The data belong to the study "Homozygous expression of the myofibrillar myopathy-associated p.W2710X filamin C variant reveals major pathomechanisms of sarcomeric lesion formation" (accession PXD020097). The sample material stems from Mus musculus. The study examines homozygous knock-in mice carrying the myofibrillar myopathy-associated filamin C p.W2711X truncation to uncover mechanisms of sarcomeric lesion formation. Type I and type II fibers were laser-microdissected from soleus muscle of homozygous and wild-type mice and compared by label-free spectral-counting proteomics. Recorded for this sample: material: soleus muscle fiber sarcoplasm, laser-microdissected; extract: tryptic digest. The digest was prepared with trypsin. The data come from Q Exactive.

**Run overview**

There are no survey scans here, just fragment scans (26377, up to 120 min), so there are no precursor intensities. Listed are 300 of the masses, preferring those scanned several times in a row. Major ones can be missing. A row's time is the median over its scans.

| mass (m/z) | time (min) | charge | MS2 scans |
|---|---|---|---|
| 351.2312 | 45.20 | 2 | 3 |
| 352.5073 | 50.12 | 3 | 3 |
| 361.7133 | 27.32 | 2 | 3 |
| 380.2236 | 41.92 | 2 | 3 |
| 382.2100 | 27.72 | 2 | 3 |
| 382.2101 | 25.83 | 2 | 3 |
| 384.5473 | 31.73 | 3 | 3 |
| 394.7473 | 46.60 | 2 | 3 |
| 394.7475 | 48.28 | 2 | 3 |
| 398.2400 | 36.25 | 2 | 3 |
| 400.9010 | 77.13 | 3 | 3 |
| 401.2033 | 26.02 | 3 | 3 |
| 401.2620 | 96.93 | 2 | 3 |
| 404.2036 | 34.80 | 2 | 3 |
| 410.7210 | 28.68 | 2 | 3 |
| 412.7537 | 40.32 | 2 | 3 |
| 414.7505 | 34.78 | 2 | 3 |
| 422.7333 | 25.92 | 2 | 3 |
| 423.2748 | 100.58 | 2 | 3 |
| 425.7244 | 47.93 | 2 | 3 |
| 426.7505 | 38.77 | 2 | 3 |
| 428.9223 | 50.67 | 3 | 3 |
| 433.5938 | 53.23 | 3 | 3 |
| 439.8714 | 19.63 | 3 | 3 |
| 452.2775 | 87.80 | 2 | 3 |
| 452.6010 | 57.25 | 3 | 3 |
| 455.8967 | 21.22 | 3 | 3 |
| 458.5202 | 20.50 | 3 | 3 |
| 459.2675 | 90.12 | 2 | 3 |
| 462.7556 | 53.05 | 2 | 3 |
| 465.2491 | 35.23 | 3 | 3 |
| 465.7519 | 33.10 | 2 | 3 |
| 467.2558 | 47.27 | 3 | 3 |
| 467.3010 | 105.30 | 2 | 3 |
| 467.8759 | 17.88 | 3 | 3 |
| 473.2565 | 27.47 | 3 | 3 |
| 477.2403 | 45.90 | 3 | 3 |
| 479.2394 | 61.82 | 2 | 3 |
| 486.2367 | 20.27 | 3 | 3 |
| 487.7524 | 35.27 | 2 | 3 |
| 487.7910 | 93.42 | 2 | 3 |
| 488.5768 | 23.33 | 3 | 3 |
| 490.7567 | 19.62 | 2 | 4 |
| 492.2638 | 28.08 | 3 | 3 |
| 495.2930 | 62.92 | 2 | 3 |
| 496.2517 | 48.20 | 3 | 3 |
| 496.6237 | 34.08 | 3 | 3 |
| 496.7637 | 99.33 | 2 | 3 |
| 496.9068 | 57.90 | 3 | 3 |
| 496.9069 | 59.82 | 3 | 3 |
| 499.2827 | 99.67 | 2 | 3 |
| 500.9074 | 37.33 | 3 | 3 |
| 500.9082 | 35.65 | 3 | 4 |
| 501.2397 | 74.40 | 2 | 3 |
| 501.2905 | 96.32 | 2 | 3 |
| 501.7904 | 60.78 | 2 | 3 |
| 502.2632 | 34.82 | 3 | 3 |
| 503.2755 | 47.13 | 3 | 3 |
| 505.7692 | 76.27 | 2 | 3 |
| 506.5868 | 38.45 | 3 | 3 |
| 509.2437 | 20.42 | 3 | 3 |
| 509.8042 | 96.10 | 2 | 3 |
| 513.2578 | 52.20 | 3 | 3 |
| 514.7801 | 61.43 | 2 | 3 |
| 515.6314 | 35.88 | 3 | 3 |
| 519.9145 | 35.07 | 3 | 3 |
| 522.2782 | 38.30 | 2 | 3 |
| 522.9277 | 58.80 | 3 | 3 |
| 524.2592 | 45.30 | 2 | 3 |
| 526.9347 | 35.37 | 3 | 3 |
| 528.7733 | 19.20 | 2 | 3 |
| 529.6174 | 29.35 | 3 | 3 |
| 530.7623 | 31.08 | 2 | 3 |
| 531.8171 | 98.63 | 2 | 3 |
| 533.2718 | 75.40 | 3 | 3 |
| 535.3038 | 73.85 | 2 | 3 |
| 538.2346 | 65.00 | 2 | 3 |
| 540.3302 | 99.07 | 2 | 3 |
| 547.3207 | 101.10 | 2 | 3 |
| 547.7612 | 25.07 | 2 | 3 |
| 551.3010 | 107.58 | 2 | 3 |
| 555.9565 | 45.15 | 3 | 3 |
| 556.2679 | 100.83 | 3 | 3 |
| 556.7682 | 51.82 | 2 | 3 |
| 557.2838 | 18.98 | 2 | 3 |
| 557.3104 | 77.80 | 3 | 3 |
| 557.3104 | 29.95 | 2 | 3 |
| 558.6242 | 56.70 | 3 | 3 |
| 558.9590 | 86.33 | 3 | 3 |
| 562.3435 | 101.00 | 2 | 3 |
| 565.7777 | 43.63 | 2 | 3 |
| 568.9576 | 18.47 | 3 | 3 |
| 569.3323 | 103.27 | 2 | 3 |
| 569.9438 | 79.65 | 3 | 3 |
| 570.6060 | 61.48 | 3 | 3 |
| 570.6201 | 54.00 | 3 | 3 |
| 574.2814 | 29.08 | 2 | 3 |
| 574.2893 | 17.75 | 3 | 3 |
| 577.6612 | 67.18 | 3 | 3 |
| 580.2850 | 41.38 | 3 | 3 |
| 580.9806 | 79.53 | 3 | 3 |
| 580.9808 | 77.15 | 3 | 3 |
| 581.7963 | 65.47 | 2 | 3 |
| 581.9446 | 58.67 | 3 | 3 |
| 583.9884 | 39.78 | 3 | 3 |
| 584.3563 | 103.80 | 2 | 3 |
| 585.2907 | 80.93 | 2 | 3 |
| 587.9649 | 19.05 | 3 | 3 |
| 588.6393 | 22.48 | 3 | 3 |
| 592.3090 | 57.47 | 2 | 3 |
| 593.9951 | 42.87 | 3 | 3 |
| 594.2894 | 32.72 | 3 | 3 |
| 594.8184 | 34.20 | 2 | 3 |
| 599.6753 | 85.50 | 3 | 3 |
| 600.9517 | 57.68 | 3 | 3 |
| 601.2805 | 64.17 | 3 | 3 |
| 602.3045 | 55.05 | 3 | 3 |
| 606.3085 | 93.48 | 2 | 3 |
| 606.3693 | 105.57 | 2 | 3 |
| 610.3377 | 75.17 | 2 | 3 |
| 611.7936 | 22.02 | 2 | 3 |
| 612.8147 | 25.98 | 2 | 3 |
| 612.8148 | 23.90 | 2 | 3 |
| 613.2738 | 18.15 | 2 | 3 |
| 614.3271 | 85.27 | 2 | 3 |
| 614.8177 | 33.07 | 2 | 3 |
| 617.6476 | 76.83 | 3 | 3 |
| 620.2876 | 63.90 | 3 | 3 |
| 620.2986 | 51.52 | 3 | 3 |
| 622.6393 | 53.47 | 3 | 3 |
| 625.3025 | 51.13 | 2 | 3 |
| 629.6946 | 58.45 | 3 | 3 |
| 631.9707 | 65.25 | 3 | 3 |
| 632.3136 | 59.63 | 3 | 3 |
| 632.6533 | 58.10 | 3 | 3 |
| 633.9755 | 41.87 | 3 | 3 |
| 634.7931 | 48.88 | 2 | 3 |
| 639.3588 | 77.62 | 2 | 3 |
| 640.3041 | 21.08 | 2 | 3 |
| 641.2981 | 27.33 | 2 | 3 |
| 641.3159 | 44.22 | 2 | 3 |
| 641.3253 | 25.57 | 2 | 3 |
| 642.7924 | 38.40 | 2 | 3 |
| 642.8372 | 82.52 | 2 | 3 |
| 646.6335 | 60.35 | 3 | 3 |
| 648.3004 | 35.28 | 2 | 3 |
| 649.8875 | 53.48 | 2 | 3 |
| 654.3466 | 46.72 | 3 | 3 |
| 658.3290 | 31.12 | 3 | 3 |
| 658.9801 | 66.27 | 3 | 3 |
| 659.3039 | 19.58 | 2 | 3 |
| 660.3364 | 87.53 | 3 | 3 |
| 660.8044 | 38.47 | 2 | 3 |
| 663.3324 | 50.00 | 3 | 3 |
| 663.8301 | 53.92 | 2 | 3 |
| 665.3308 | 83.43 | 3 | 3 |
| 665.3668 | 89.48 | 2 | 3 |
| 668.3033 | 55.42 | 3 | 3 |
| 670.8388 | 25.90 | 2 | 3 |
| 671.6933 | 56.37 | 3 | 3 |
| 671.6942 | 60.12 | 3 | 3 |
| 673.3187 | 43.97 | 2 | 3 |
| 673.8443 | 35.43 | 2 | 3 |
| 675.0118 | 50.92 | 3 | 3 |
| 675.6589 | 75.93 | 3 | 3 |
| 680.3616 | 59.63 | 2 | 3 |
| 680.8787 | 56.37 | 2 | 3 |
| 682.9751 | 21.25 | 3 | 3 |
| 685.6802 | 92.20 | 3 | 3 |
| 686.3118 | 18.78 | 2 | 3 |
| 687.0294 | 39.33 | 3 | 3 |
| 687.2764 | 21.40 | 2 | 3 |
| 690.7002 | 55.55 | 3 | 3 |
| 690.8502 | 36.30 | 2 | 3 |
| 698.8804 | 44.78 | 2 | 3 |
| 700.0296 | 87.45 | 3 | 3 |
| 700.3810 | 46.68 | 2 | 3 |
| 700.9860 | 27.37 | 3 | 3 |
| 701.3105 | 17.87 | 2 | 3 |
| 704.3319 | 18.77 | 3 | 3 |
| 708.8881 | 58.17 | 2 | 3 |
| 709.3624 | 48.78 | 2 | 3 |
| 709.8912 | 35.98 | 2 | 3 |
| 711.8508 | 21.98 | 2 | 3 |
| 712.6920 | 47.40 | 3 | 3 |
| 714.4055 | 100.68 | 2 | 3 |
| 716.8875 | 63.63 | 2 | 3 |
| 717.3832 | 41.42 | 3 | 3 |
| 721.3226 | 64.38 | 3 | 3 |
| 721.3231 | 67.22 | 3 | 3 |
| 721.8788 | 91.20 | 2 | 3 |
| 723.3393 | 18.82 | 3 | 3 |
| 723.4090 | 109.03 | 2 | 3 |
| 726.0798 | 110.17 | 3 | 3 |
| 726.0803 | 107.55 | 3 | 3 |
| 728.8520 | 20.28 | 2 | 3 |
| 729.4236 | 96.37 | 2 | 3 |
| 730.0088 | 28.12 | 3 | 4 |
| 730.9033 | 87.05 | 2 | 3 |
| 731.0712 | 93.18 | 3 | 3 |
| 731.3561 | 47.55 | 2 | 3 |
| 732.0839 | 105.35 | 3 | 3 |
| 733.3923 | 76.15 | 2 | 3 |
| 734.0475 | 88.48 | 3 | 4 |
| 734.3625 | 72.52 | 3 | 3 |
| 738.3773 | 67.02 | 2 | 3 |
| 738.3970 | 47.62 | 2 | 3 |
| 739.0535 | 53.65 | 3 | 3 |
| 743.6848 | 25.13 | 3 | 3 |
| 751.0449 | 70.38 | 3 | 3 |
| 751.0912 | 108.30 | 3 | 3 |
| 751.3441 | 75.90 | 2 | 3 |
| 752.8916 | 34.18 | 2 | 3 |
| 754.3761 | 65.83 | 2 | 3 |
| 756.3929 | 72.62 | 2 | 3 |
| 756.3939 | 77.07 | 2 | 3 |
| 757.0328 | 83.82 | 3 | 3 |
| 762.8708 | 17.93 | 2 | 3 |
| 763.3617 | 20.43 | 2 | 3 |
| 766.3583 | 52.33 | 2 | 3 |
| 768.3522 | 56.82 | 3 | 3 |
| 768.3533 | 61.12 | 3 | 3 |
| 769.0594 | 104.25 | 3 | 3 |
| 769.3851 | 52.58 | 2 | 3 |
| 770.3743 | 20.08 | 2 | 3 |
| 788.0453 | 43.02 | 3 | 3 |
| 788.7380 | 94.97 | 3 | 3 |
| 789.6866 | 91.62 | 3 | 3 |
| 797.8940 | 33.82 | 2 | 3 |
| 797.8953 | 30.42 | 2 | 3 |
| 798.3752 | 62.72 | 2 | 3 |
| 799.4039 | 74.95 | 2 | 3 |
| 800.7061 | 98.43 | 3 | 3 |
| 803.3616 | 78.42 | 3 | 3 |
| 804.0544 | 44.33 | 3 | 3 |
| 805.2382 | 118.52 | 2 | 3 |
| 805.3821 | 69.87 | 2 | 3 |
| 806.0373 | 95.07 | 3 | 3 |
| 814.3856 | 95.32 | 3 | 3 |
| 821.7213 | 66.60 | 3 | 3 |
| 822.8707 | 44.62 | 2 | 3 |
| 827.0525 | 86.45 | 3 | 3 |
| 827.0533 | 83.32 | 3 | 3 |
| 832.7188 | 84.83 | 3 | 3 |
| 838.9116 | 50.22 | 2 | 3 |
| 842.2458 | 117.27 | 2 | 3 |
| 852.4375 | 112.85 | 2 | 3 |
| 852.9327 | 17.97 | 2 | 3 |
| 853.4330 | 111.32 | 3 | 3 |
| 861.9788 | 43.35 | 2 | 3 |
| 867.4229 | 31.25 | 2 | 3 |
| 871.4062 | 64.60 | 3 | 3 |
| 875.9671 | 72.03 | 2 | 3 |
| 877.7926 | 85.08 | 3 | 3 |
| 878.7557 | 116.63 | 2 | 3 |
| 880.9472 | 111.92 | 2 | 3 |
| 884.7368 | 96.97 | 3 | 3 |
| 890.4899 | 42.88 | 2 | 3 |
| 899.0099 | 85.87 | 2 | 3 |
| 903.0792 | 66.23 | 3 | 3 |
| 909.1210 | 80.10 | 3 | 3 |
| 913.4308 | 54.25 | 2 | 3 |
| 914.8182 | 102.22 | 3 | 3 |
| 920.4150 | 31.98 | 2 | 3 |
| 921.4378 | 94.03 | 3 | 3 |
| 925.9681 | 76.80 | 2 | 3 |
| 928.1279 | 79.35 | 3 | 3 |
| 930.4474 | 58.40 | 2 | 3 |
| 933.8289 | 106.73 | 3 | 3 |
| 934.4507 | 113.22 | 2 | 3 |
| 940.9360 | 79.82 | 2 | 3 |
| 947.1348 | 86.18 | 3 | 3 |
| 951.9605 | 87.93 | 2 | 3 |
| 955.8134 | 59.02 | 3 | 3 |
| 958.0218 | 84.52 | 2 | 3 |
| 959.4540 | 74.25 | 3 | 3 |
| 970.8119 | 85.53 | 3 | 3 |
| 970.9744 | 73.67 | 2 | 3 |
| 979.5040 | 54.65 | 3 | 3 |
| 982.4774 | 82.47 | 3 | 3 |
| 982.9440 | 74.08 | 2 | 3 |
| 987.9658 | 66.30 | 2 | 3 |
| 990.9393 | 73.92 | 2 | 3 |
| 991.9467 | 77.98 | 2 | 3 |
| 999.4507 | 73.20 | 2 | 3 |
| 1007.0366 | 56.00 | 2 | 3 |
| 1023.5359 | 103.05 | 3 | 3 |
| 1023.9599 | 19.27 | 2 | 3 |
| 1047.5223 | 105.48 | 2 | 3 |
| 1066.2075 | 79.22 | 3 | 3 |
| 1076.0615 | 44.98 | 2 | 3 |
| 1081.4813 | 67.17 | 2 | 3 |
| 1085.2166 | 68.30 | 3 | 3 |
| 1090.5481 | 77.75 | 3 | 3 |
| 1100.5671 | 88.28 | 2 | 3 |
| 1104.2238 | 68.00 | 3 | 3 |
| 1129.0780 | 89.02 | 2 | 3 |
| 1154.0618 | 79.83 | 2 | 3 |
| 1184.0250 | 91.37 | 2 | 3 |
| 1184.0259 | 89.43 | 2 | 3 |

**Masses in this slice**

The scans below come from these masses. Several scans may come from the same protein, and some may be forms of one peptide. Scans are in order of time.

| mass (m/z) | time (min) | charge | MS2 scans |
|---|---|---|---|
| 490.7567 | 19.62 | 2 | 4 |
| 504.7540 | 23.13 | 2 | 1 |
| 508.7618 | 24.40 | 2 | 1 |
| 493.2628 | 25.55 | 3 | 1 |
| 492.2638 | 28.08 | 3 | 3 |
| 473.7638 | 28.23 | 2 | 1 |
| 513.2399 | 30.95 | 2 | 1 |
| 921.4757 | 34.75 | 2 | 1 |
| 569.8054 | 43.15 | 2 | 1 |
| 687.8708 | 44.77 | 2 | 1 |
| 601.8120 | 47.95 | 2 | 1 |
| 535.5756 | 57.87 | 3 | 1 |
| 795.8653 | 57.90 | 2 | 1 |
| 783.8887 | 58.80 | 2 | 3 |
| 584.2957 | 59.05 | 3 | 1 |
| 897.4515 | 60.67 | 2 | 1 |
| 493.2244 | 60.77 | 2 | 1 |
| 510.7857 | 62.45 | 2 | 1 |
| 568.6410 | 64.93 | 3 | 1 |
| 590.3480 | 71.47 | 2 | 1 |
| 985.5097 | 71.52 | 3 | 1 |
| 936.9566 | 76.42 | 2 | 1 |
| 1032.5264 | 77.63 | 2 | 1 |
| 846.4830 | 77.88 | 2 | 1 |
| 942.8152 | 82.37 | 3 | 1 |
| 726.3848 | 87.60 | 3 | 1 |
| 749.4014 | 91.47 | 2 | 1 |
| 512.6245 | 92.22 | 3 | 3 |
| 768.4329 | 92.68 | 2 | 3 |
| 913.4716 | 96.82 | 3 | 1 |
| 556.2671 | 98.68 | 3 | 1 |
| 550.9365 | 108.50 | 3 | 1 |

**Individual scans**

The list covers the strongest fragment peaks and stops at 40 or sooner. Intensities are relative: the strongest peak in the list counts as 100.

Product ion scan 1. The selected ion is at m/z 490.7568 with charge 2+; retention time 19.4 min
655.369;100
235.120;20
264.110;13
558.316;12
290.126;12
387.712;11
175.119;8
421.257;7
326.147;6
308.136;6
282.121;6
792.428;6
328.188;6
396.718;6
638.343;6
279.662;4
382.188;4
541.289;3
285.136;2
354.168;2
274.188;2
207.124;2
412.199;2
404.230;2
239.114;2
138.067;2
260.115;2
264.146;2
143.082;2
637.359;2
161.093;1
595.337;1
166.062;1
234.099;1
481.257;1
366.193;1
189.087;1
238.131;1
Identified fragments: 175.119 is y1+ +R; 274.188 is y2+ +V; 421.257 is y3+ +F; 558.316 is y4+ +H; 279.662 is y4++; 655.369 is y5+ +P; 328.188 is y5++; 792.428 is y6+ +H; 396.718 is y6++; 189.087 is b2+ +ST; 326.147 is b3+ +H; 354.168 is b6++ +PHF; 404.230 is y3-NH3+; 541.289 is y4-NH3+; 638.343 is y5-NH3+; 308.136 is b3-H2O+; 161.093 is a2+; 207.124 is int HP-CO; 235.120 is int HP; 239.114 is int TH; 285.136 is int HF; 382.188 is int PHF; 481.257 is int PHFV
Best hit: STHPHFVR 99%
Source protein: Myosin-7 (Myh7, Q91Z83) (or a close relative)

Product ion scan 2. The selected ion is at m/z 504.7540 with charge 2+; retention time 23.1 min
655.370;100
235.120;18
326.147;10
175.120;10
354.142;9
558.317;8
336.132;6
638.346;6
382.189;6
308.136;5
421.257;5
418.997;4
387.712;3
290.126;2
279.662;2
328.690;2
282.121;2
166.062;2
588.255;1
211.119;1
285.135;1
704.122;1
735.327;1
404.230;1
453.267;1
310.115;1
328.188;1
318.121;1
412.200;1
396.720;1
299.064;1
Compared with scan 1, the neutral mass is about 27.99 Da heavier. The peaks in common include that scan's y1+, y3+, y4+, y4++, y5+, y5++ and y6++. Shifted by that mass: scan 1's b3+ to 354.142.
Identified fragments: 175.120 is y1+ +R; 421.257 is y3+ +FV; 558.317 is y4+ +H; 279.662 is y4++; 655.370 is y5+ +P; 328.188 is y5++; 396.720 is y6++ +H; 354.142 is b3+ +[Formyl]-STH; 588.255 is b5+ +PH; 735.327 is b6+ +F; 404.230 is y3-NH3+; 638.346 is y5-NH3+; 336.132 is b3-H2O+; 326.147 is a3+; 235.120 is int HP; 285.135 is int HF; 382.189 is int PHF
Best hit: [Formyl]-STHPHFVR 75%; or S[Formyl]THPHFVR 5%; or ST[Formyl]HPHFVR 5%
Source protein: Myosin-7 (Myh7, Q91Z83) (or a close relative)

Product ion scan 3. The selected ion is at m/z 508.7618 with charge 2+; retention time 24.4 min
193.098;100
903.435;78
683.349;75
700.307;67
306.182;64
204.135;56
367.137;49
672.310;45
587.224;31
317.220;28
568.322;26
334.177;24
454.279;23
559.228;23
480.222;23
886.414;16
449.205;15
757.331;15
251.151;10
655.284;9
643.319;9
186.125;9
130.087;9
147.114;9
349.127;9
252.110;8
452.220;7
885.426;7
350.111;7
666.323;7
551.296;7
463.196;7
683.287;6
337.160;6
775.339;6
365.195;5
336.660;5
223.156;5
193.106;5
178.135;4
Identified fragments: -
Best hit: unidentified

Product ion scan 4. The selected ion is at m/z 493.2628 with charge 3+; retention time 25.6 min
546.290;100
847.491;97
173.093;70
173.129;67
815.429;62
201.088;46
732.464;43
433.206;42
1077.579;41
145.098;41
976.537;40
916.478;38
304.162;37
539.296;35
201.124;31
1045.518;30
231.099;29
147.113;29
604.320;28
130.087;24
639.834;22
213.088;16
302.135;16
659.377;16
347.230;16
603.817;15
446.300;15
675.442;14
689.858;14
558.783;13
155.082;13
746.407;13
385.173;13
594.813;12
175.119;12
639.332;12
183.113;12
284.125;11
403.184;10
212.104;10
Identified fragments: 147.113 is y1+ +K; 347.230 is y3+ +TV; 446.300 is y4+ +V; 675.442 is y6+ +KT; 732.464 is y7+ +G; 847.491 is y8+ +N[Deamidated]; 976.537 is y9+ +E; 1077.579 is y10+ +T; 539.296 is y10++; 603.817 is y11++ +E; 639.332 is y12++ +A; 689.858 is y13++ +T; 201.124 is b2+ +VT; 130.087 is y1-NH3+; 594.813 is y11-H2O++; 183.113 is b2-H2O+; 173.129 is a2+; 145.098 is int TA-CO; 155.082 is int TA-H2O; 173.093 is int TA; 201.088 is int AE; 213.088 is int ET-H2O; 231.099 is int ET; 284.125 is int TAE-H2O; 302.135 is int TAE; 403.184 is int TAET
Best hit: VTAETEN[Deamidated]GKTVTVK 99%
Source protein: Myosin-7 (Myh7, Q91Z83)

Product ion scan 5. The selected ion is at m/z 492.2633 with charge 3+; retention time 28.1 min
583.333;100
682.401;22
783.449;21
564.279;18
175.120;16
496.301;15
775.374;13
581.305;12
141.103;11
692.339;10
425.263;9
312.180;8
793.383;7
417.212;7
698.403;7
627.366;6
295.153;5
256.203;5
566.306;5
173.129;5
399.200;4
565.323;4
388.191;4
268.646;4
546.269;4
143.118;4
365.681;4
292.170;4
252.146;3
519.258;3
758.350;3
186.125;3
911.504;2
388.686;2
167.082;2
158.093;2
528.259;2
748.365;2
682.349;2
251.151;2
Identified fragments: 175.120 is y1+ +R; 312.180 is y2+ +H; 425.263 is y3+ +L; 496.301 is y4+ +A; 583.333 is y5+ +S; 292.170 is y5++; 682.401 is y6+ +V; 783.449 is y7+ +T; 911.504 is y8+ +Q; 186.125 is b1+ +[Carbamidomethyl]-K; 417.212 is b4+ +GSS; 564.279 is b5+ +F; 692.339 is b6+ +Q; 793.383 is b7+ +T; 158.093 is y1-NH3+; 295.153 is y2-NH3+; 565.323 is y5-H2O+; 566.306 is y5-NH3+; 399.200 is b4-H2O+; 546.269 is b5-H2O+; 775.374 is b7-H2O+; 388.191 is b7-H2O++; 388.686 is b7-NH3++; 251.151 is int LH
Best hit: [Carbamidomethyl]-KGSSFQTVSALHR 75%
Source protein: Myosin-7 (Myh7, Q91Z83) (or a close relative), if the peptide is right

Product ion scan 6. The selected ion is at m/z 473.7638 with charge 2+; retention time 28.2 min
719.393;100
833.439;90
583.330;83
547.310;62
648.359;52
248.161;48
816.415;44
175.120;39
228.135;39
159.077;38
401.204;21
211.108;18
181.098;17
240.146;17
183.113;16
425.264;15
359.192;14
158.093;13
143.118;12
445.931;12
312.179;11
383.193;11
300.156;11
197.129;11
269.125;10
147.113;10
Identified fragments: 147.113 is y1+ +K; 248.161 is y2+ +T; 547.310 is y4+ +LE[Carbamidomethyl]; 648.359 is y5+ +T; 719.393 is y6+ +A; 833.439 is y7+ +N; 228.135 is b2+ +IN; 816.415 is y7-NH3+; 211.108 is b2-NH3+; 383.193 is b4-NH3+; 300.156 is int LE[Carbamidomethyl]; 401.204 is int TLE[Carbamidomethyl]
Best hit: INATLE[Carbamidomethyl]TK 50%
Source protein: Myosin-7 (Myh7, Q91Z83) (or a close relative), if the peptide is right

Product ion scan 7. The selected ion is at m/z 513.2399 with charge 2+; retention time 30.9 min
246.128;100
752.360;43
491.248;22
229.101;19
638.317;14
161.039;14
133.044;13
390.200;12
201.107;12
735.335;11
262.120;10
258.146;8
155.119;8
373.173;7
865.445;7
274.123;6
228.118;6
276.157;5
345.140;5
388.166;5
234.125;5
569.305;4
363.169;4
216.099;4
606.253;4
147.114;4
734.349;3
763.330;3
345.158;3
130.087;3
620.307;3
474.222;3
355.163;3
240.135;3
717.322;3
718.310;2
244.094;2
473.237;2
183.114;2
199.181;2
Identified fragments: 147.114 is y1+ +K; 276.157 is y2+ +E; 390.200 is y3+ +N; 491.248 is y4+ +T; 246.128 is y4++; 638.317 is y5+ +F; 752.360 is y6+ +N; 865.445 is y7+ +I; 274.123 is b2+ +C[Carbamidomethyl]I; 388.166 is b3+ +N; 130.087 is y1-NH3+; 258.146 is y2-H2O+; 373.173 is y3-NH3+; 473.237 is y4-H2O+; 474.222 is y4-NH3+; 620.307 is y5-H2O+; 734.349 is y6-H2O+; 735.335 is y6-NH3+; 133.044 is a1+; 216.099 is int TN; 234.125 is int NF-CO; 244.094 is int NE; 262.120 is int NF; 345.140 is int TNE; 345.158 is int NFT-H2O; 363.169 is int NFT
Best hit: C[Carbamidomethyl]INFTNEK 99%
Source protein: Myosin-7 (Myh7, Q91Z83) (or a close relative)

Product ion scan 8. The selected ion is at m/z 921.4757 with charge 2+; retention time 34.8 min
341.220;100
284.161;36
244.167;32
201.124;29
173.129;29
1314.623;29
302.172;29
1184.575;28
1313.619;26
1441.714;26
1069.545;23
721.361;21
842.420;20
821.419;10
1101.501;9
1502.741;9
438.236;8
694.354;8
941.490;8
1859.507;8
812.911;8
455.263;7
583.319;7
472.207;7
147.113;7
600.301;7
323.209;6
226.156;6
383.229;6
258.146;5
Identified fragments: 147.113 is y1+ +K; 244.167 is y2+ +P; 341.220 is y3+ +P; 455.263 is y4+ +N; 583.319 is y5+ +Q; 842.420 is y7+ +MQ; 941.490 is y8+ +V; 1069.545 is y9+ +Q; 1184.575 is y10+ +D; 1313.619 is y11+ +E; 1441.714 is y12+ +K; 721.361 is y12++; 821.419 is y14++ +TV; 201.124 is b2+ +TV; 302.172 is b3+ +T; 694.354 is b12++; 226.156 is y2-H2O+; 323.209 is y3-H2O+; 438.236 is y4-NH3+; 812.911 is y14-NH3++; 284.161 is b3-H2O+; 383.229 is b4-H2O+; 173.129 is a2+; 258.146 is int KE; 472.207 is int EDQV; 1314.623 is y11+ 13C
Best hit: TVTVKEDQVMQQNPPK 99%
Source protein: Myosin-7 (Myh7, Q91Z83)

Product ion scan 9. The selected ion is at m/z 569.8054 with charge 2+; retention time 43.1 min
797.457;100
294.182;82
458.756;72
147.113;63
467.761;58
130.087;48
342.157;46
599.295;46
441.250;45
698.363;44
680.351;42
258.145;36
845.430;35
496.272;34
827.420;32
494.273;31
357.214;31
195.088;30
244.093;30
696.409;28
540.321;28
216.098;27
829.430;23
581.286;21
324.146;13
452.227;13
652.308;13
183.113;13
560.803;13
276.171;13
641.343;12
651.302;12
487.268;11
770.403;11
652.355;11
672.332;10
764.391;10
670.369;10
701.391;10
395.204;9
Identified fragments: 147.113 is y1+ +K; 294.182 is y2+ +F; 441.250 is y3+ +F; 540.321 is y4+ +V; 696.409 is y5+ +K[Formyl]; 797.457 is y6+ +T; 467.761 is y7++ +H; 496.272 is y8++ +G; 342.157 is b3+ +FGH; 599.295 is b5+ +TK[Formyl]; 698.363 is b6+ +V; 845.430 is b7+ +F; 130.087 is y1-NH3+; 276.171 is y2-H2O+; 458.756 is y7-H2O++; 487.268 is y8-H2O++; 324.146 is b3-H2O+; 581.286 is b5-H2O+; 680.351 is b6-H2O+; 827.420 is b7-H2O+; 670.369 is a6+; 560.803 is precursor-H2O++; 195.088 is int GH; 258.145 is int TK[Formyl]; 357.214 is int TK[Formyl]V; 395.204 is int HTK[Formyl]; 452.227 is int GHTK[Formyl]; 494.273 is int HTK[Formyl]V
Best hit: FGHTK[Formyl]VFFK 90%
Source protein: Myosin-7 (Myh7, Q91Z83) (or a close relative)

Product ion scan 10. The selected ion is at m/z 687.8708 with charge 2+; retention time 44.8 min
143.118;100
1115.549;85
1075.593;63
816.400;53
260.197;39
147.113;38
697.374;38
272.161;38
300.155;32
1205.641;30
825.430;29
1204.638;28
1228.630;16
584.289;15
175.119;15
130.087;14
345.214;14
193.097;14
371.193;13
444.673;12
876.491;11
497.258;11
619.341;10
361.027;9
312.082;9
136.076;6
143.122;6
Identified fragments: 147.113 is y1+ +K; 260.197 is y2+ +L; 619.341 is y5+ +PFD; 876.491 is y7+ +TR; 1075.593 is y9+ +AQ; 1204.638 is y10+ +E; 300.155 is b2+ +[Carbamidomethyl]-LE; 371.193 is b3+ +A; 1115.549 is b9+; 1228.630 is b10+ +L; 130.087 is y1-NH3+; 143.118 is a1+; 272.161 is a2+; 1205.641 is y10+ 13C
Best hit: [Carbamidomethyl]-LEAQTRPFDLK 85%
Source protein: Myosin-7 (Myh7, Q91Z83)

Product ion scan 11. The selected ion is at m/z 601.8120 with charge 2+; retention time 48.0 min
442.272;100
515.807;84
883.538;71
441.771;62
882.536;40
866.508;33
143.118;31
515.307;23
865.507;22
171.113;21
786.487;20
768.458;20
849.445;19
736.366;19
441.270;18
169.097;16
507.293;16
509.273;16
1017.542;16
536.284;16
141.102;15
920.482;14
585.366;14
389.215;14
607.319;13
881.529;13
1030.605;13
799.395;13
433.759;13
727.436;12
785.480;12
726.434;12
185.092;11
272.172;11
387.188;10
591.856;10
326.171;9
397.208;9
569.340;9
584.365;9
Identified fragments: 389.215 is y4+; 536.284 is y5+ +F; 607.319 is y6+ +A; 736.366 is y7+ +E; 849.445 is y8+ +L; 920.482 is y9+ +A; 1017.542 is y10+ +P; 509.273 is y10++
Best hit: ANPALEAFGNAK 90%
Source protein: Myosin-7 (Myh7, Q91Z83) (or a close relative)

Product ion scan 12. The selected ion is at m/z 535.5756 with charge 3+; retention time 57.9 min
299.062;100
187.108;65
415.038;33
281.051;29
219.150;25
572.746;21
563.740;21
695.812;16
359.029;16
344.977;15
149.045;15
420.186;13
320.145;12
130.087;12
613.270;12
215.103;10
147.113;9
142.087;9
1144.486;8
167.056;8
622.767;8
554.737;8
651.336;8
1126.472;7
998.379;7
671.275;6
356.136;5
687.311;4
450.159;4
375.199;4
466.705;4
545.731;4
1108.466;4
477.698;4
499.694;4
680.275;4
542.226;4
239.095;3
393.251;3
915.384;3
Identified fragments: 147.113 is y1+ +K; 393.251 is y3+ +FV; 651.336 is y5+ +EE; 466.705 is y7++ +D[Cation:Ca]K; 1144.486 is y9+ +PD; 572.746 is y9++; 695.812 is y11++ +FV; 215.103 is b2+ +DV; 477.698 is b8++; 542.226 is b9++ +E; 680.275 is b11++ +EF; 130.087 is y1-NH3+; 915.384 is y7-NH3+; 1126.472 is y9-H2O+; 563.740 is y9-H2O++; 613.270 is y10-H2O++; 671.275 is b11-H2O++; 187.108 is a2+
Best hit: DVFVPDDKEEFVK + a calcium ion in place of two protons (+37.947 Da) (site open) 90%
Source protein: Myosin-7 (Myh7, Q91Z83)

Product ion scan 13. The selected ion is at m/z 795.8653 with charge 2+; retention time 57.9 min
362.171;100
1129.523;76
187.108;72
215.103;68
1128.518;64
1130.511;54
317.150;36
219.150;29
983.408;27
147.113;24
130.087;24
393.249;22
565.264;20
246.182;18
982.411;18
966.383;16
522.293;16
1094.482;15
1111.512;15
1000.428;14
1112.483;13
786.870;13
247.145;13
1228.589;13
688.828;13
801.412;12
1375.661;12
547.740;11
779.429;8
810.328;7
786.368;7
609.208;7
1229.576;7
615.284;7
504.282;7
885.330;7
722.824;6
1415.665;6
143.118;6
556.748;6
Against scan 12, this peptide measures about 13.99 Da lighter. Shared peaks include that scan's b2+, y1+ and y3+. Shifted by that mass, divided by the ion's charge: that scan's y9+ to 1130.511, y11++ to 688.828.
Identified fragments: 147.113 is y1+ +K; 246.182 is y2+ +V; 393.249 is y3+ +F; 522.293 is y4+ +E; 779.429 is y6+ +KE; 1130.511 is y9+ +PDD[Cation:Al]; 1229.576 is y10+ +V; 615.284 is y10++; 688.828 is y11++ +F; 215.103 is b2+ +DV; 362.171 is b3+ +F; 722.824 is b12++; 130.087 is y1-NH3+; 504.282 is y4-H2O+; 1112.483 is y9-H2O+; 556.748 is y9-H2O++; 187.108 is a2+; 786.870 is precursor-H2O++; 219.150 is int VF-CO; 247.145 is int VF; 609.208 is int PDD[Cation:Al]KE
Best hit: DVFVPDDKEEFVK and an aluminium ion in place of three protons (+23.958 Da), position not fixed by the fragments 90%
Source protein: Myosin-7 (Myh7, Q91Z83)

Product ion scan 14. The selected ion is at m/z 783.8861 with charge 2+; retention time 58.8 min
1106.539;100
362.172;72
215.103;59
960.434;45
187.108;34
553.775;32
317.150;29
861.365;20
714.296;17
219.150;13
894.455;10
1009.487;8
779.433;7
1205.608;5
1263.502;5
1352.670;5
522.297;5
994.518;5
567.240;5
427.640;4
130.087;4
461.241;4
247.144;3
Against scan 13, the neutral mass is about 23.96 Da lighter. The peaks in common include scan 13's b2+, b3+, y4+ and y6+. Moved by the same mass: scan 13's y9+ to 1106.539, y10+ to 1205.608.
Identified fragments: 522.297 is y4+; 779.433 is y6+ +KE; 894.455 is y7+ +D; 1009.487 is y8+ +D; 1106.539 is y9+ +P; 553.775 is y9++; 1205.608 is y10+ +V; 1352.670 is y11+ +F; 215.103 is b2+ +DV; 362.172 is b3+ +F; 461.241 is b4+ +V; 130.087 is y1-NH3+; 187.108 is a2+; 219.150 is int VF-CO; 247.144 is int VF; 714.296 is int PDDKEE
Best hit: DVFVPDDKEEFVK 99%
Source protein: Myosin-7 (Myh7, Q91Z83)

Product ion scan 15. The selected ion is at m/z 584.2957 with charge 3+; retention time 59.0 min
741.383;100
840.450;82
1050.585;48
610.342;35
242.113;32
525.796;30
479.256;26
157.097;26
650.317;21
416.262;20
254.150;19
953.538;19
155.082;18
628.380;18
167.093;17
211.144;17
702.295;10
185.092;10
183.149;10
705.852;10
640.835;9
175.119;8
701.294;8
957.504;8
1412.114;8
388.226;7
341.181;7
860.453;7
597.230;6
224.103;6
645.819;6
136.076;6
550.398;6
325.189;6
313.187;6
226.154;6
Identified fragments: 175.119 is y1+ +R; 416.262 is y3+ +QL; 610.342 is y4+ +H[Carbamidomethyl]; 741.383 is y5+ +M; 840.450 is y6+ +V; 953.538 is y7+ +L; 1050.585 is y8+ +P; 525.796 is y8++; 705.852 is y11++ +MDN; 185.092 is b2+ +SP; 242.113 is b3+ +G; 341.181 is b4+ +V; 701.294 is b7+ +MDN; 224.103 is b3-H2O+; 157.097 is a2+; 313.187 is a4+; 155.082 is int PG; 183.149 is int PL-CO; 211.144 is int PL; 254.150 is int PGV; 325.189 is int NPL
Best hit: SPGVMDNPLVMH[Carbamidomethyl]QLR 75%
Source protein: Myosin-7 (Myh7, Q91Z83), if the peptide is right

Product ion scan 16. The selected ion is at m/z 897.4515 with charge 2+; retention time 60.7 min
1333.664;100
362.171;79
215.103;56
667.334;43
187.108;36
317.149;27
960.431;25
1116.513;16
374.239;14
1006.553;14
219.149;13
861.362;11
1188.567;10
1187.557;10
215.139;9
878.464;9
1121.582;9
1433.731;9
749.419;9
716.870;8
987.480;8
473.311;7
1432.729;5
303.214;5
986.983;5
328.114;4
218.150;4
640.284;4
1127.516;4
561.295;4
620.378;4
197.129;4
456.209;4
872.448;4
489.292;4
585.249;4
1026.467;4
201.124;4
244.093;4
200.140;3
Against scan 14, the neutral mass is about 227.13 Da heavier. Recurring here: scan 14's b2+ and b3+. Moved by the same mass, divided by the ion's charge: that scan's y4+ to 749.419 (y6+ here), y6+ to 1006.553 (y8+ here), y7+ to 1121.582 (y9+ here), y9+ to 1333.664 (y11+ here), y9++ to 667.334 (y11++ here).
Identified fragments: 218.150 is y2+ +AK; 374.239 is y3+ +K[Formyl]; 473.311 is y4+ +V; 620.378 is y5+ +F; 749.419 is y6+ +E; 878.464 is y7+ +E; 1006.553 is y8+ +K; 1121.582 is y9+ +D; 561.295 is y9++; 1333.664 is y11+ +PD; 667.334 is y11++; 1432.729 is y12+ +V; 716.870 is y12++; 215.103 is b2+ +DV; 362.171 is b3+ +F; 200.140 is y2-H2O+; 201.124 is y2-NH3+; 187.108 is a2+; 197.129 is int VP; 328.114 is int PDD; 456.209 is int PDDK; 585.249 is int PDDKE
Best hit: DVFVPDDKEEFVK[Formyl]AK 90%
Source protein: Myosin-7 (Myh7, Q91Z83)

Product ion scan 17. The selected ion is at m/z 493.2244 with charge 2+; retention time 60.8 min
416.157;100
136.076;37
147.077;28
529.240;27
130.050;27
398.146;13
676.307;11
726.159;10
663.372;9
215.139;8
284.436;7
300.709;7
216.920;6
Identified fragments: 147.077 is y1+ +Q; 416.157 is b3+ +DYH; 529.240 is b4+ +I; 676.307 is b5+ +F; 130.050 is y1-NH3+; 398.146 is b3-H2O+; 136.076 is imm Y
Best hit: DYHIFYQ 98%
Source protein: Myosin-7 (Myh7, Q91Z83)

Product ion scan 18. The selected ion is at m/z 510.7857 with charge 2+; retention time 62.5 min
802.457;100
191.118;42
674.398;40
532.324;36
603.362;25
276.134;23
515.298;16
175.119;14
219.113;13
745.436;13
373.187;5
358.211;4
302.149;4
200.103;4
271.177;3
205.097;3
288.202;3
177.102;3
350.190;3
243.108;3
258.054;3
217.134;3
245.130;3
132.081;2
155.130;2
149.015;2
Identified fragments: 175.119 is y1+ +R; 288.202 is y2+ +L; 532.324 is y4+ +PF; 603.362 is y5+ +A; 674.398 is y6+ +A; 745.436 is y7+ +A; 802.457 is y8+ +G; 219.113 is b2+ +AF; 276.134 is b3+ +G; 271.177 is y2-NH3+; 515.298 is y4-NH3+; 191.118 is a2+; 177.102 is int FG-CO; 200.103 is int GAA; 205.097 is int FG; 217.134 is int PF-CO; 245.130 is int PF; 358.211 is int PFL
Best hit: AFGAAAPFLR 99%
Source protein: Myosin-7 (Myh7, Q91Z83)

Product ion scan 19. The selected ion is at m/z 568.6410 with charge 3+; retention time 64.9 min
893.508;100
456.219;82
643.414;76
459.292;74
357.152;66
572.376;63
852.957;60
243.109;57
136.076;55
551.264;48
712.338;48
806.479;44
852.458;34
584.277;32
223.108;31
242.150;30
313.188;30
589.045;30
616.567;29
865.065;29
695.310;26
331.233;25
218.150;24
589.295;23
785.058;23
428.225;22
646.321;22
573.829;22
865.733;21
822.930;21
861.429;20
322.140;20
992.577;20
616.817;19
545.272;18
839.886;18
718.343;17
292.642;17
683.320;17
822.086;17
Identified fragments: 218.150 is y2+ +AK; 331.233 is y3+ +L; 459.292 is y5+ +GA; 572.376 is y6+ +I; 643.414 is y7+ +A; 806.479 is y8+ +Y; 893.508 is y9+ +S; 992.577 is y10+ +V; 243.109 is b2+ +[Carbamidomethyl]-GQ; 357.152 is b3+ +N; 456.219 is b4+ +V; 584.277 is b5+ +Q; 712.338 is b6+ +Q; 695.310 is b6-NH3+; 428.225 is a4+; 852.458 is precursor++; 242.150 is int AIG; 313.188 is int AIGA; 322.140 is int SYA; 136.076 is imm Y; 852.957 is precursor++ 13C
Best hit: [Carbamidomethyl]-GQNVQQVSYAIGALAK 75%
Source protein: Myosin-7 (Myh7, Q91Z83), if the peptide is right

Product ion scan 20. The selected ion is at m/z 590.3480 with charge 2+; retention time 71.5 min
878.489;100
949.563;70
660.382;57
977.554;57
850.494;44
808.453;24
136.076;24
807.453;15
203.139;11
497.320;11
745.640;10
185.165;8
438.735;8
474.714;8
Identified fragments: 203.139 is y2+ +IA; 497.320 is b4+; 660.382 is b5+ +Y; 807.453 is b6+ +F; 878.489 is b7+ +A; 977.554 is b8+ +V; 850.494 is a7+; 949.563 is a8+; 136.076 is imm Y
Best hit: RVIQYFAVIA 99%
Source protein: Myosin-7 (Myh7, Q91Z83)

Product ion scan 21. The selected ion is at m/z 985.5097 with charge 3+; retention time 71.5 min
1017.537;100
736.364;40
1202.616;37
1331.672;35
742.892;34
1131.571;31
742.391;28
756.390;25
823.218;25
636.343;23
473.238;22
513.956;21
Identified fragments: 736.364 is y7+; 1017.537 is y10+ +PAL; 1131.571 is y11+ +N; 1202.616 is y12+ +A; 473.238 is b4+; 756.390 is b14++
Best hit: KDQTPGKGTLEDQIIQANPALEAFGNAK 60%
Source protein: Myosin-7 (Myh7, Q91Z83), if the peptide is right

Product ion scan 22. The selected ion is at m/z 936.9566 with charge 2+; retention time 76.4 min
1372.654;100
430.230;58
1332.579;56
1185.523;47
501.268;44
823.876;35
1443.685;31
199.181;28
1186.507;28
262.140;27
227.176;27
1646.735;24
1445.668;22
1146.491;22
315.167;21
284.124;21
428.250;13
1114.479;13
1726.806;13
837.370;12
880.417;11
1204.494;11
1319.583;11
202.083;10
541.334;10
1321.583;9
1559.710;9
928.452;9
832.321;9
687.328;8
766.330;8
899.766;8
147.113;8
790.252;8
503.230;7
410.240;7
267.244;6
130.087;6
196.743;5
Identified fragments: 147.113 is y1+ +K; 262.140 is y2+ +D; 430.230 is y4+ +PA; 501.268 is y5+ +A; 766.330 is y8+ +GAD[Cation:Na]; 837.370 is y9+ +A; 1114.479 is y11+ +NY; 1185.523 is y12+ +A; 1332.579 is y13+ +F; 1445.668 is y14+ +L; 1559.710 is y15+ +N; 1646.735 is y16+ +S; 823.876 is y16++; 880.417 is y17++ +L; 227.176 is b2+ +LL; 428.250 is b4+ +SN; 541.334 is b5+ +L; 1372.654 is b13+; 1443.685 is b14+ +A; 1726.806 is b17+ +PAD; 130.087 is y1-NH3+; 315.167 is y3-H2O+; 410.240 is b4-H2O+; 199.181 is a2+; 928.452 is precursor-NH3++; 202.083 is int SN; 284.124 is int PAD
Best hit: LLSNLFANYAGADAPADK, carrying a sodium ion in place of a proton (+21.982 Da) at an undetermined site 90%
Source protein: Myosin-7 (Myh7, Q91Z83)

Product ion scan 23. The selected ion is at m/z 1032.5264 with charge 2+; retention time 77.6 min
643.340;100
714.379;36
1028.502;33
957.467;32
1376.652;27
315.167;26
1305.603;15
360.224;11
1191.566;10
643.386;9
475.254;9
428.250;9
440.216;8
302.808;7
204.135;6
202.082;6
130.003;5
Compared with scan 22, this peptide measures about 191.14 Da heavier. The peaks in common include scan 22's b4+. Shifted by that mass: that scan's y8+ to 957.467 (y10+ here), y9+ to 1028.502 (y11+ here), y11+ to 1305.603 (y13+ here), y12+ to 1376.652 (y14+ here).
Identified fragments: 204.135 is y2+ +GK; 360.224 is y3+ +K[Formyl]; 475.254 is y4+ +D; 643.340 is y6+ +PA; 714.379 is y7+ +A; 957.467 is y10+ +GAD; 1028.502 is y11+ +A; 1191.566 is y12+ +Y; 1305.603 is y13+ +N; 1376.652 is y14+ +A; 428.250 is b4+; 202.082 is int SN; 315.167 is int LSN; 440.216 is int PADK[Formyl]
Best hit: LLSNLFANYAGADAPADK[Formyl]GK 90%
Source protein: Myosin-7 (Myh7, Q91Z83)

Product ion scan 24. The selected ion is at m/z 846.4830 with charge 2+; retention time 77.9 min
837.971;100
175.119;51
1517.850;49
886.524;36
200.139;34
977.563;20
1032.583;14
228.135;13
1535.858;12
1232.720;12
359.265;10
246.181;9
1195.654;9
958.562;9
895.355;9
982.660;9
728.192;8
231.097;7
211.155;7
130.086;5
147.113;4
Identified fragments: 175.119 is y1+ +R; 1032.583 is y10+; 1195.654 is y11+ +Y; 1535.858 is y14+ +VIQ; 977.563 is b8+; 1232.720 is b11+ +IAA; 1517.850 is b14+ +IGD; 837.971 is precursor-NH3++
Best hit: RVIQYFAVIAAIGDR 90%
Source protein: Myosin-7 (Myh7, Q91Z83)

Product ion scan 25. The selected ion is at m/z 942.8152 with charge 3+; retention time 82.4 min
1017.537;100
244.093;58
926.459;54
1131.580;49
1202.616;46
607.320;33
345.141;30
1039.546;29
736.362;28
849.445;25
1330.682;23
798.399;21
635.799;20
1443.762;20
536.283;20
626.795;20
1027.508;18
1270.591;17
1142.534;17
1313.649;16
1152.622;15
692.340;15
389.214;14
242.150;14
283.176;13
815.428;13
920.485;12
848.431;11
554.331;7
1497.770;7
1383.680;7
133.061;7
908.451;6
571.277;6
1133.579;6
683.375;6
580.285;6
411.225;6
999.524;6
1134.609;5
Compared with scan 11, the neutral mass is about 1623.81 Da heavier. Recurring here: that scan's y4+, y5+, y6+, y7+, y8+, y9+ and y10+.
Identified fragments: 389.214 is y4+; 536.283 is y5+ +F; 607.320 is y6+ +A; 736.362 is y7+ +E; 849.445 is y8+ +L; 920.485 is y9+ +A; 1017.537 is y10+ +P; 1131.580 is y11+ +N; 1202.616 is y12+ +A; 1330.682 is y13+ +Q; 1443.762 is y14+ +I; 244.093 is b2+ +DQ; 345.141 is b3+ +T; 1027.508 is b10+; 1142.534 is b11+ +D; 1270.591 is b12+ +Q; 635.799 is b12++; 1383.680 is b13+ +I; 692.340 is b13++; 848.431 is b16++ +IQA; 999.524 is y10-H2O+; 1313.649 is y13-NH3+; 626.795 is b12-H2O++; 242.150 is int QI; 283.176 is int PGK; 411.225 is int PALE; 554.331 is int PGKGTL
Best hit: DQTPGKGTLEDQIIQANPALEAFGNAK 99%
Source protein: Myosin-7 (Myh7, Q91Z83)

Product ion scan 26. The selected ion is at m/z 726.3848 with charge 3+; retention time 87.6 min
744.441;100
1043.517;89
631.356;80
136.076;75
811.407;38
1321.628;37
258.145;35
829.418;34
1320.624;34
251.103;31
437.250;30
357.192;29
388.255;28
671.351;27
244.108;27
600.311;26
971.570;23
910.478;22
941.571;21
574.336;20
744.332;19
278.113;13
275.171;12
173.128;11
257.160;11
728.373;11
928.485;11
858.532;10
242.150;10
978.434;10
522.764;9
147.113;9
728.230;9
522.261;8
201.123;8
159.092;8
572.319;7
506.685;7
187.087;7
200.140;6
Identified fragments: 147.113 is y1+ +K; 275.171 is y2+ +Q; 388.255 is y3+ +L; 574.336 is y4+ +W; 631.356 is y5+ +G; 744.441 is y6+ +L; 971.570 is y8+ +NI; 201.123 is b2+ +SL; 437.250 is b4+ +VH; 600.311 is b5+ +Y; 671.351 is b6+ +A; 728.373 is b7+ +G; 829.418 is b8+ +T; 928.485 is b9+ +V; 1043.517 is b10+ +D; 522.261 is b10++; 1320.624 is b12+ +YN; 257.160 is y2-H2O+; 258.145 is y2-NH3+; 811.407 is b8-H2O+; 910.478 is b9-H2O+; 173.128 is a2+; 572.319 is a5+; 242.150 is int LQ; 244.108 is int GW; 278.113 is int YN; 357.192 is int LGW; 136.076 is imm Y; 159.092 is imm W; 522.764 is b10++ 13C; 1321.628 is b12+ 13C
Best hit: SLVHYAGTVDYNILGWLQK 99%
Source protein: Myosin-7 (Myh7, Q91Z83)

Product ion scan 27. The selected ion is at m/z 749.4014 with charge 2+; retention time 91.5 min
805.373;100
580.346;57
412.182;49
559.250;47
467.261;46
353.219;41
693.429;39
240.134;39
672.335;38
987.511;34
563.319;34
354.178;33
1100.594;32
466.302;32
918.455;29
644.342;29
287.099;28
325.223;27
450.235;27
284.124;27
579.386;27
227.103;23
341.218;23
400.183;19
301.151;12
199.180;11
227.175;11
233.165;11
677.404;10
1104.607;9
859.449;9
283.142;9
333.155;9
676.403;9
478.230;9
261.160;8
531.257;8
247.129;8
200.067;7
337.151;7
Identified fragments: 247.129 is y2+ +ID; 805.373 is y7+; 918.455 is y8+ +I; 227.175 is b2+ +IL; 341.218 is b3+ +N; 580.346 is b6+ +PAA; 693.429 is b7+ +I; 1104.607 is b11+; 563.319 is b6-NH3+; 676.403 is b7-NH3+; 199.180 is a2+; 240.134 is int PAA; 283.142 is int NPA; 284.124 is int PEG; 333.155 is int GQF; 353.219 is int PAAI; 354.178 is int NPAA; 412.182 is int PEGQ; 559.250 is int PEGQF; 672.335 is int PEGQFI
Best hit: ILNPAAIPEGQFID 90%
Source protein: Myosin-7 (Myh7, Q91Z83) (or a close relative)

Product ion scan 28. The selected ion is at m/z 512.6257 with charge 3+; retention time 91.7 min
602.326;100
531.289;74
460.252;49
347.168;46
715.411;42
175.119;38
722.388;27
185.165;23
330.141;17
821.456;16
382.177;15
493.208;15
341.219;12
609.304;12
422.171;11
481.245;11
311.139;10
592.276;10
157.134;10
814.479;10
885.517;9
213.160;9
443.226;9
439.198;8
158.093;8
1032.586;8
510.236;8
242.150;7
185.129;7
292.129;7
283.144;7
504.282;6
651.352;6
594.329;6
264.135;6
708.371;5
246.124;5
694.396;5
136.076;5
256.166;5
Relative to scan 24, this peptide measures about 156.10 Da lighter. Shared peaks include that scan's y1+ and y10+. Shifted by that mass: that scan's b8+ to 821.456 (b7+ here).
Identified fragments: 175.119 is y1+ +R; 347.168 is y3+ +GD; 460.252 is y4+ +I; 531.289 is y5+ +A; 602.326 is y6+ +A; 715.411 is y7+ +I; 814.479 is y8+ +V; 885.517 is y9+ +A; 1032.586 is y10+ +F; 213.160 is b2+ +VI; 341.219 is b3+ +Q; 504.282 is b4+ +Y; 651.352 is b5+ +F; 722.388 is b6+ +A; 821.456 is b7+ +V; 158.093 is y1-NH3+; 330.141 is y3-NH3+; 443.226 is y4-NH3+; 185.165 is a2+; 694.396 is a6+; 157.134 is int IA-CO; 185.129 is int IA; 242.150 is int IQ; 256.166 is int IAA; 264.135 is int QY-CO; 283.144 is int YF-CO; 292.129 is int QY; 311.139 is int YF; 382.177 is int YFA; 439.198 is int QYF; 481.245 is int YFAV; 510.236 is int QYFA; 136.076 is imm Y
Best hit: VIQYFAVIAAIGDR 99%
Source protein: Myosin-7 (Myh7, Q91Z83)

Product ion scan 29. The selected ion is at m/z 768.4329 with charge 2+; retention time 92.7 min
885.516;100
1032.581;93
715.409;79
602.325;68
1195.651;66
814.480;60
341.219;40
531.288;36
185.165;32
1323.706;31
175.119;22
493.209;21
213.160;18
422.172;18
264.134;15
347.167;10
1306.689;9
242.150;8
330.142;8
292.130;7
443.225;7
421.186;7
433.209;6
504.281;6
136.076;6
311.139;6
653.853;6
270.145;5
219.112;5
The same neutral mass as scan 28, in a different charge state. Shared peaks include that scan's y1+, y3+, y5+, y6+, y7+, y8+, y9+ and y10+.
Identified fragments: 175.119 is y1+ +R; 347.167 is y3+ +GD; 531.288 is y5+ +AI; 602.325 is y6+ +A; 715.409 is y7+ +I; 814.480 is y8+ +V; 885.516 is y9+ +A; 1032.581 is y10+ +F; 1195.651 is y11+ +Y; 1323.706 is y12+ +Q; 213.160 is b2+ +VI; 341.219 is b3+ +Q; 504.281 is b4+ +Y; 330.142 is y3-NH3+; 443.225 is y4-NH3+; 1306.689 is y12-NH3+; 185.165 is a2+; 219.112 is int FA; 242.150 is int IQ; 264.134 is int QY-CO; 292.130 is int QY; 311.139 is int YF; 136.076 is imm Y
Best hit: VIQYFAVIAAIGDR 99%
Source protein: Myosin-7 (Myh7, Q91Z83)

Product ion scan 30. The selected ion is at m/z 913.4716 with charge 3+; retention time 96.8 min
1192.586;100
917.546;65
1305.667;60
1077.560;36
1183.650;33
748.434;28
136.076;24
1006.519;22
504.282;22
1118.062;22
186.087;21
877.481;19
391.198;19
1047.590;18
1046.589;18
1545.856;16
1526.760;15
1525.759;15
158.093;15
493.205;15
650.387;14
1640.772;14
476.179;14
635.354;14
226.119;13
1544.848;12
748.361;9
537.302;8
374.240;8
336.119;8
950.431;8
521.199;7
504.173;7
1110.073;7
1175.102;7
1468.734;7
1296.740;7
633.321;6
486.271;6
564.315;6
Identified fragments: 374.240 is y3+ +NLK; 537.302 is y4+ +Y; 650.387 is y5+ +L; 917.546 is y8+ +PAV; 1046.589 is y9+ +E; 1183.650 is y10+ +H; 1296.740 is y11+ +L; 1544.848 is y13+ +TF; 1118.062 is y19++; 391.198 is b3+ +FDK; 504.282 is b4+ +I; 633.321 is b5+ +E; 950.431 is b8+ +DMA; 486.271 is b4-H2O+; 136.076 is imm Y; 1047.590 is y9+ 13C; 1545.856 is y13+ 13C
Best hit: FDKIEDMAMLTFLHEPAVLYNLK 99%
Source protein: Myosin-7 (Myh7, Q91Z83) (or a close relative)
Looks chimeric with: NADGYIDAEELAEIFR/2 at m/z 913.43, with 186.087 is b2+; 521.199 is b5+; 564.315 is y4+; 635.354 is y5+; 748.434 is y6+; 877.481 is y7+; 1006.519 is y8+; 1077.560 is y9+; 1192.586 is y10+; 1305.667 is y11+; 1468.734 is y12+; 1525.759 is y13+; 1640.772 is y14+

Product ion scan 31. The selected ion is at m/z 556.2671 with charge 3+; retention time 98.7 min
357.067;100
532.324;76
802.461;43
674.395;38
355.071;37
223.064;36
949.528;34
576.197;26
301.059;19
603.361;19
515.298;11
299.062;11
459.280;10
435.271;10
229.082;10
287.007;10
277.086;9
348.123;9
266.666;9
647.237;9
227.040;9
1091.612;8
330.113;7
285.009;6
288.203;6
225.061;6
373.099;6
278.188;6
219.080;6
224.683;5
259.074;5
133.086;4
Compared with scan 18, the neutral mass is about 646.22 Da heavier. Shared peaks include that scan's y2+, y4+, y5+, y6+ and y8+.
Identified fragments: 288.203 is y2+ +LR; 435.271 is y3+ +F; 532.324 is y4+ +P; 266.666 is y4++; 603.361 is y5+ +A; 674.395 is y6+ +A; 802.461 is y8+ +GA; 949.528 is y9+ +F; 229.082 is b2+ +[Acetyl]-AD; 576.197 is b5+ +AEM[Oxidation]; 647.237 is b6+ +A; 515.298 is y4-NH3+; 219.080 is int M[Oxidation]A; 259.074 is int EM[Oxidation]-H2O; 277.086 is int EM[Oxidation]; 330.113 is int AEM[Oxidation]-H2O; 348.123 is int AEM[Oxidation]
Best hit: [Acetyl]-ADAEM[Oxidation]AAFGAAAPFLR 99%
Source protein: Myosin-7 (Myh7, Q91Z83)

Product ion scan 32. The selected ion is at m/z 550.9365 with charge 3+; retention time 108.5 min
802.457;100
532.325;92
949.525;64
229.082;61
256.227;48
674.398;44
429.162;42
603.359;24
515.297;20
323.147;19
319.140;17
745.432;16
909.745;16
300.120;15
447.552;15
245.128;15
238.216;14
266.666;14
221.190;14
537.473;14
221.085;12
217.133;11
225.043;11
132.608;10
Relative to scan 31, the neutral mass is about 15.99 Da lighter. The peaks in common include scan 31's b2+, y4+, y4++, y5+, y6+, y8+ and y9+.
Identified fragments: 532.325 is y4+; 266.666 is y4++; 603.359 is y5+ +A; 674.398 is y6+ +A; 745.432 is y7+ +A; 802.457 is y8+ +G; 949.525 is y9+ +F; 229.082 is b2+ +[Acetyl]-AD; 300.120 is b3+ +A; 429.162 is b4+ +E; 515.297 is y4-NH3+; 217.133 is int PF-CO; 245.128 is int PF
Best hit: [Acetyl]-ADAEMAAFGAAAPFLR 99%
Source protein: Myosin-7 (Myh7, Q91Z83)

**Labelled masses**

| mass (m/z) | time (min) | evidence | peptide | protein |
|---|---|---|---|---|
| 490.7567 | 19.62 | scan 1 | STHPHFVR | Myh7 (or a close relative) |
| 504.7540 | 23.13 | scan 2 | [Formyl]-STHPHFVR (site uncertain) | Myh7 (or a close relative) |
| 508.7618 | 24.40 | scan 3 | unknown | - |
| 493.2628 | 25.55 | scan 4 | VTAETEN[Deamidated]GKTVTVK | Myh7 |
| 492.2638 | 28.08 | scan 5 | [Carbamidomethyl]-KGSSFQTVSALHR (uncertain) | Myh7 (or a close relative), if the peptide is right |
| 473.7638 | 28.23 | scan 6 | INATLE[Carbamidomethyl]TK (uncertain) | Myh7 (or a close relative), if the peptide is right |
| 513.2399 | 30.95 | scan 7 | C[Carbamidomethyl]INFTNEK | Myh7 (or a close relative) |
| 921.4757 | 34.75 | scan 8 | TVTVKEDQVMQQNPPK | Myh7 |
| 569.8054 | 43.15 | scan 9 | FGHTK[Formyl]VFFK | Myh7 (or a close relative) |
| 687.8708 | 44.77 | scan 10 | [Carbamidomethyl]-LEAQTRPFDLK | Myh7 |
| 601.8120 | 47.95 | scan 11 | ANPALEAFGNAK | Myh7 (or a close relative) |
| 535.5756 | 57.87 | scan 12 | DVFVPDDKEEFVK with a calcium ion in place of two protons (+37.947 Da); the site is not settled | Myh7 |
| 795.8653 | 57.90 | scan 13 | DVFVPDDKEEFVK with an aluminium ion in place of three protons (+23.958 Da); the site is not settled | Myh7 |
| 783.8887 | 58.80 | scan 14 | DVFVPDDKEEFVK | Myh7 |
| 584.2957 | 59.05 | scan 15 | SPGVMDNPLVMH[Carbamidomethyl]QLR (uncertain) | Myh7, if the peptide is right |
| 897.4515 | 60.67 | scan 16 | DVFVPDDKEEFVK[Formyl]AK | Myh7 |
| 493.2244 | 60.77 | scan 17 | DYHIFYQ | Myh7 |
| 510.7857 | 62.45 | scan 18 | AFGAAAPFLR | Myh7 |
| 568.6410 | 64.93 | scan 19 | [Carbamidomethyl]-GQNVQQVSYAIGALAK (uncertain) | Myh7, if the peptide is right |
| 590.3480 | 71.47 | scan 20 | RVIQYFAVIA | Myh7 |
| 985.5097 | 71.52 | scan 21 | KDQTPGKGTLEDQIIQANPALEAFGNAK (uncertain) | Myh7, if the peptide is right |
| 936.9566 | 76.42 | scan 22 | LLSNLFANYAGADAPADK with a sodium ion in place of a proton (+21.982 Da); the site is not settled | Myh7 |
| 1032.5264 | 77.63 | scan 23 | LLSNLFANYAGADAPADK[Formyl]GK | Myh7 |
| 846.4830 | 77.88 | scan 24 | RVIQYFAVIAAIGDR | Myh7 |
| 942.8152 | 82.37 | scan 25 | DQTPGKGTLEDQIIQANPALEAFGNAK | Myh7 |
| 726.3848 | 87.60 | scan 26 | SLVHYAGTVDYNILGWLQK | Myh7 |
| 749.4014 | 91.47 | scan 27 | ILNPAAIPEGQFID | Myh7 (or a close relative) |
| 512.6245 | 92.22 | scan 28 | VIQYFAVIAAIGDR | Myh7 |
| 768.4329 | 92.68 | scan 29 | VIQYFAVIAAIGDR | Myh7 |
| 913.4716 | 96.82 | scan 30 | FDKIEDMAMLTFLHEPAVLYNLK | Myh7 (or a close relative) |
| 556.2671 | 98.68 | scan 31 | [Acetyl]-ADAEM[Oxidation]AAFGAAAPFLR | Myh7 |
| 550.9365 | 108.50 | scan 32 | [Acetyl]-ADAEMAAFGAAAPFLR | Myh7 |

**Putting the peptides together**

- Scans 1, 2, 4, 7, 8, 9, 10, 11, 12, 13, 14, 16, 17, 18, 20, 22, 23, 24, 25, 26, 27, 28, 29, 30, 31 and 32: 21 peptides of Myosin-7 (Myh7, Q91Z83). These scans cover residues 2-17, 24-34, 36-50, 59-106, 190-204, 208-234, 282-288, 477-484, 578-596, 616-635, 664-671, 724-737 and 758-766 of its 1935 residues. 6 of the peptides could also come from a close relative. Scans 5, 6, 15, 19 and 21 may belong here too.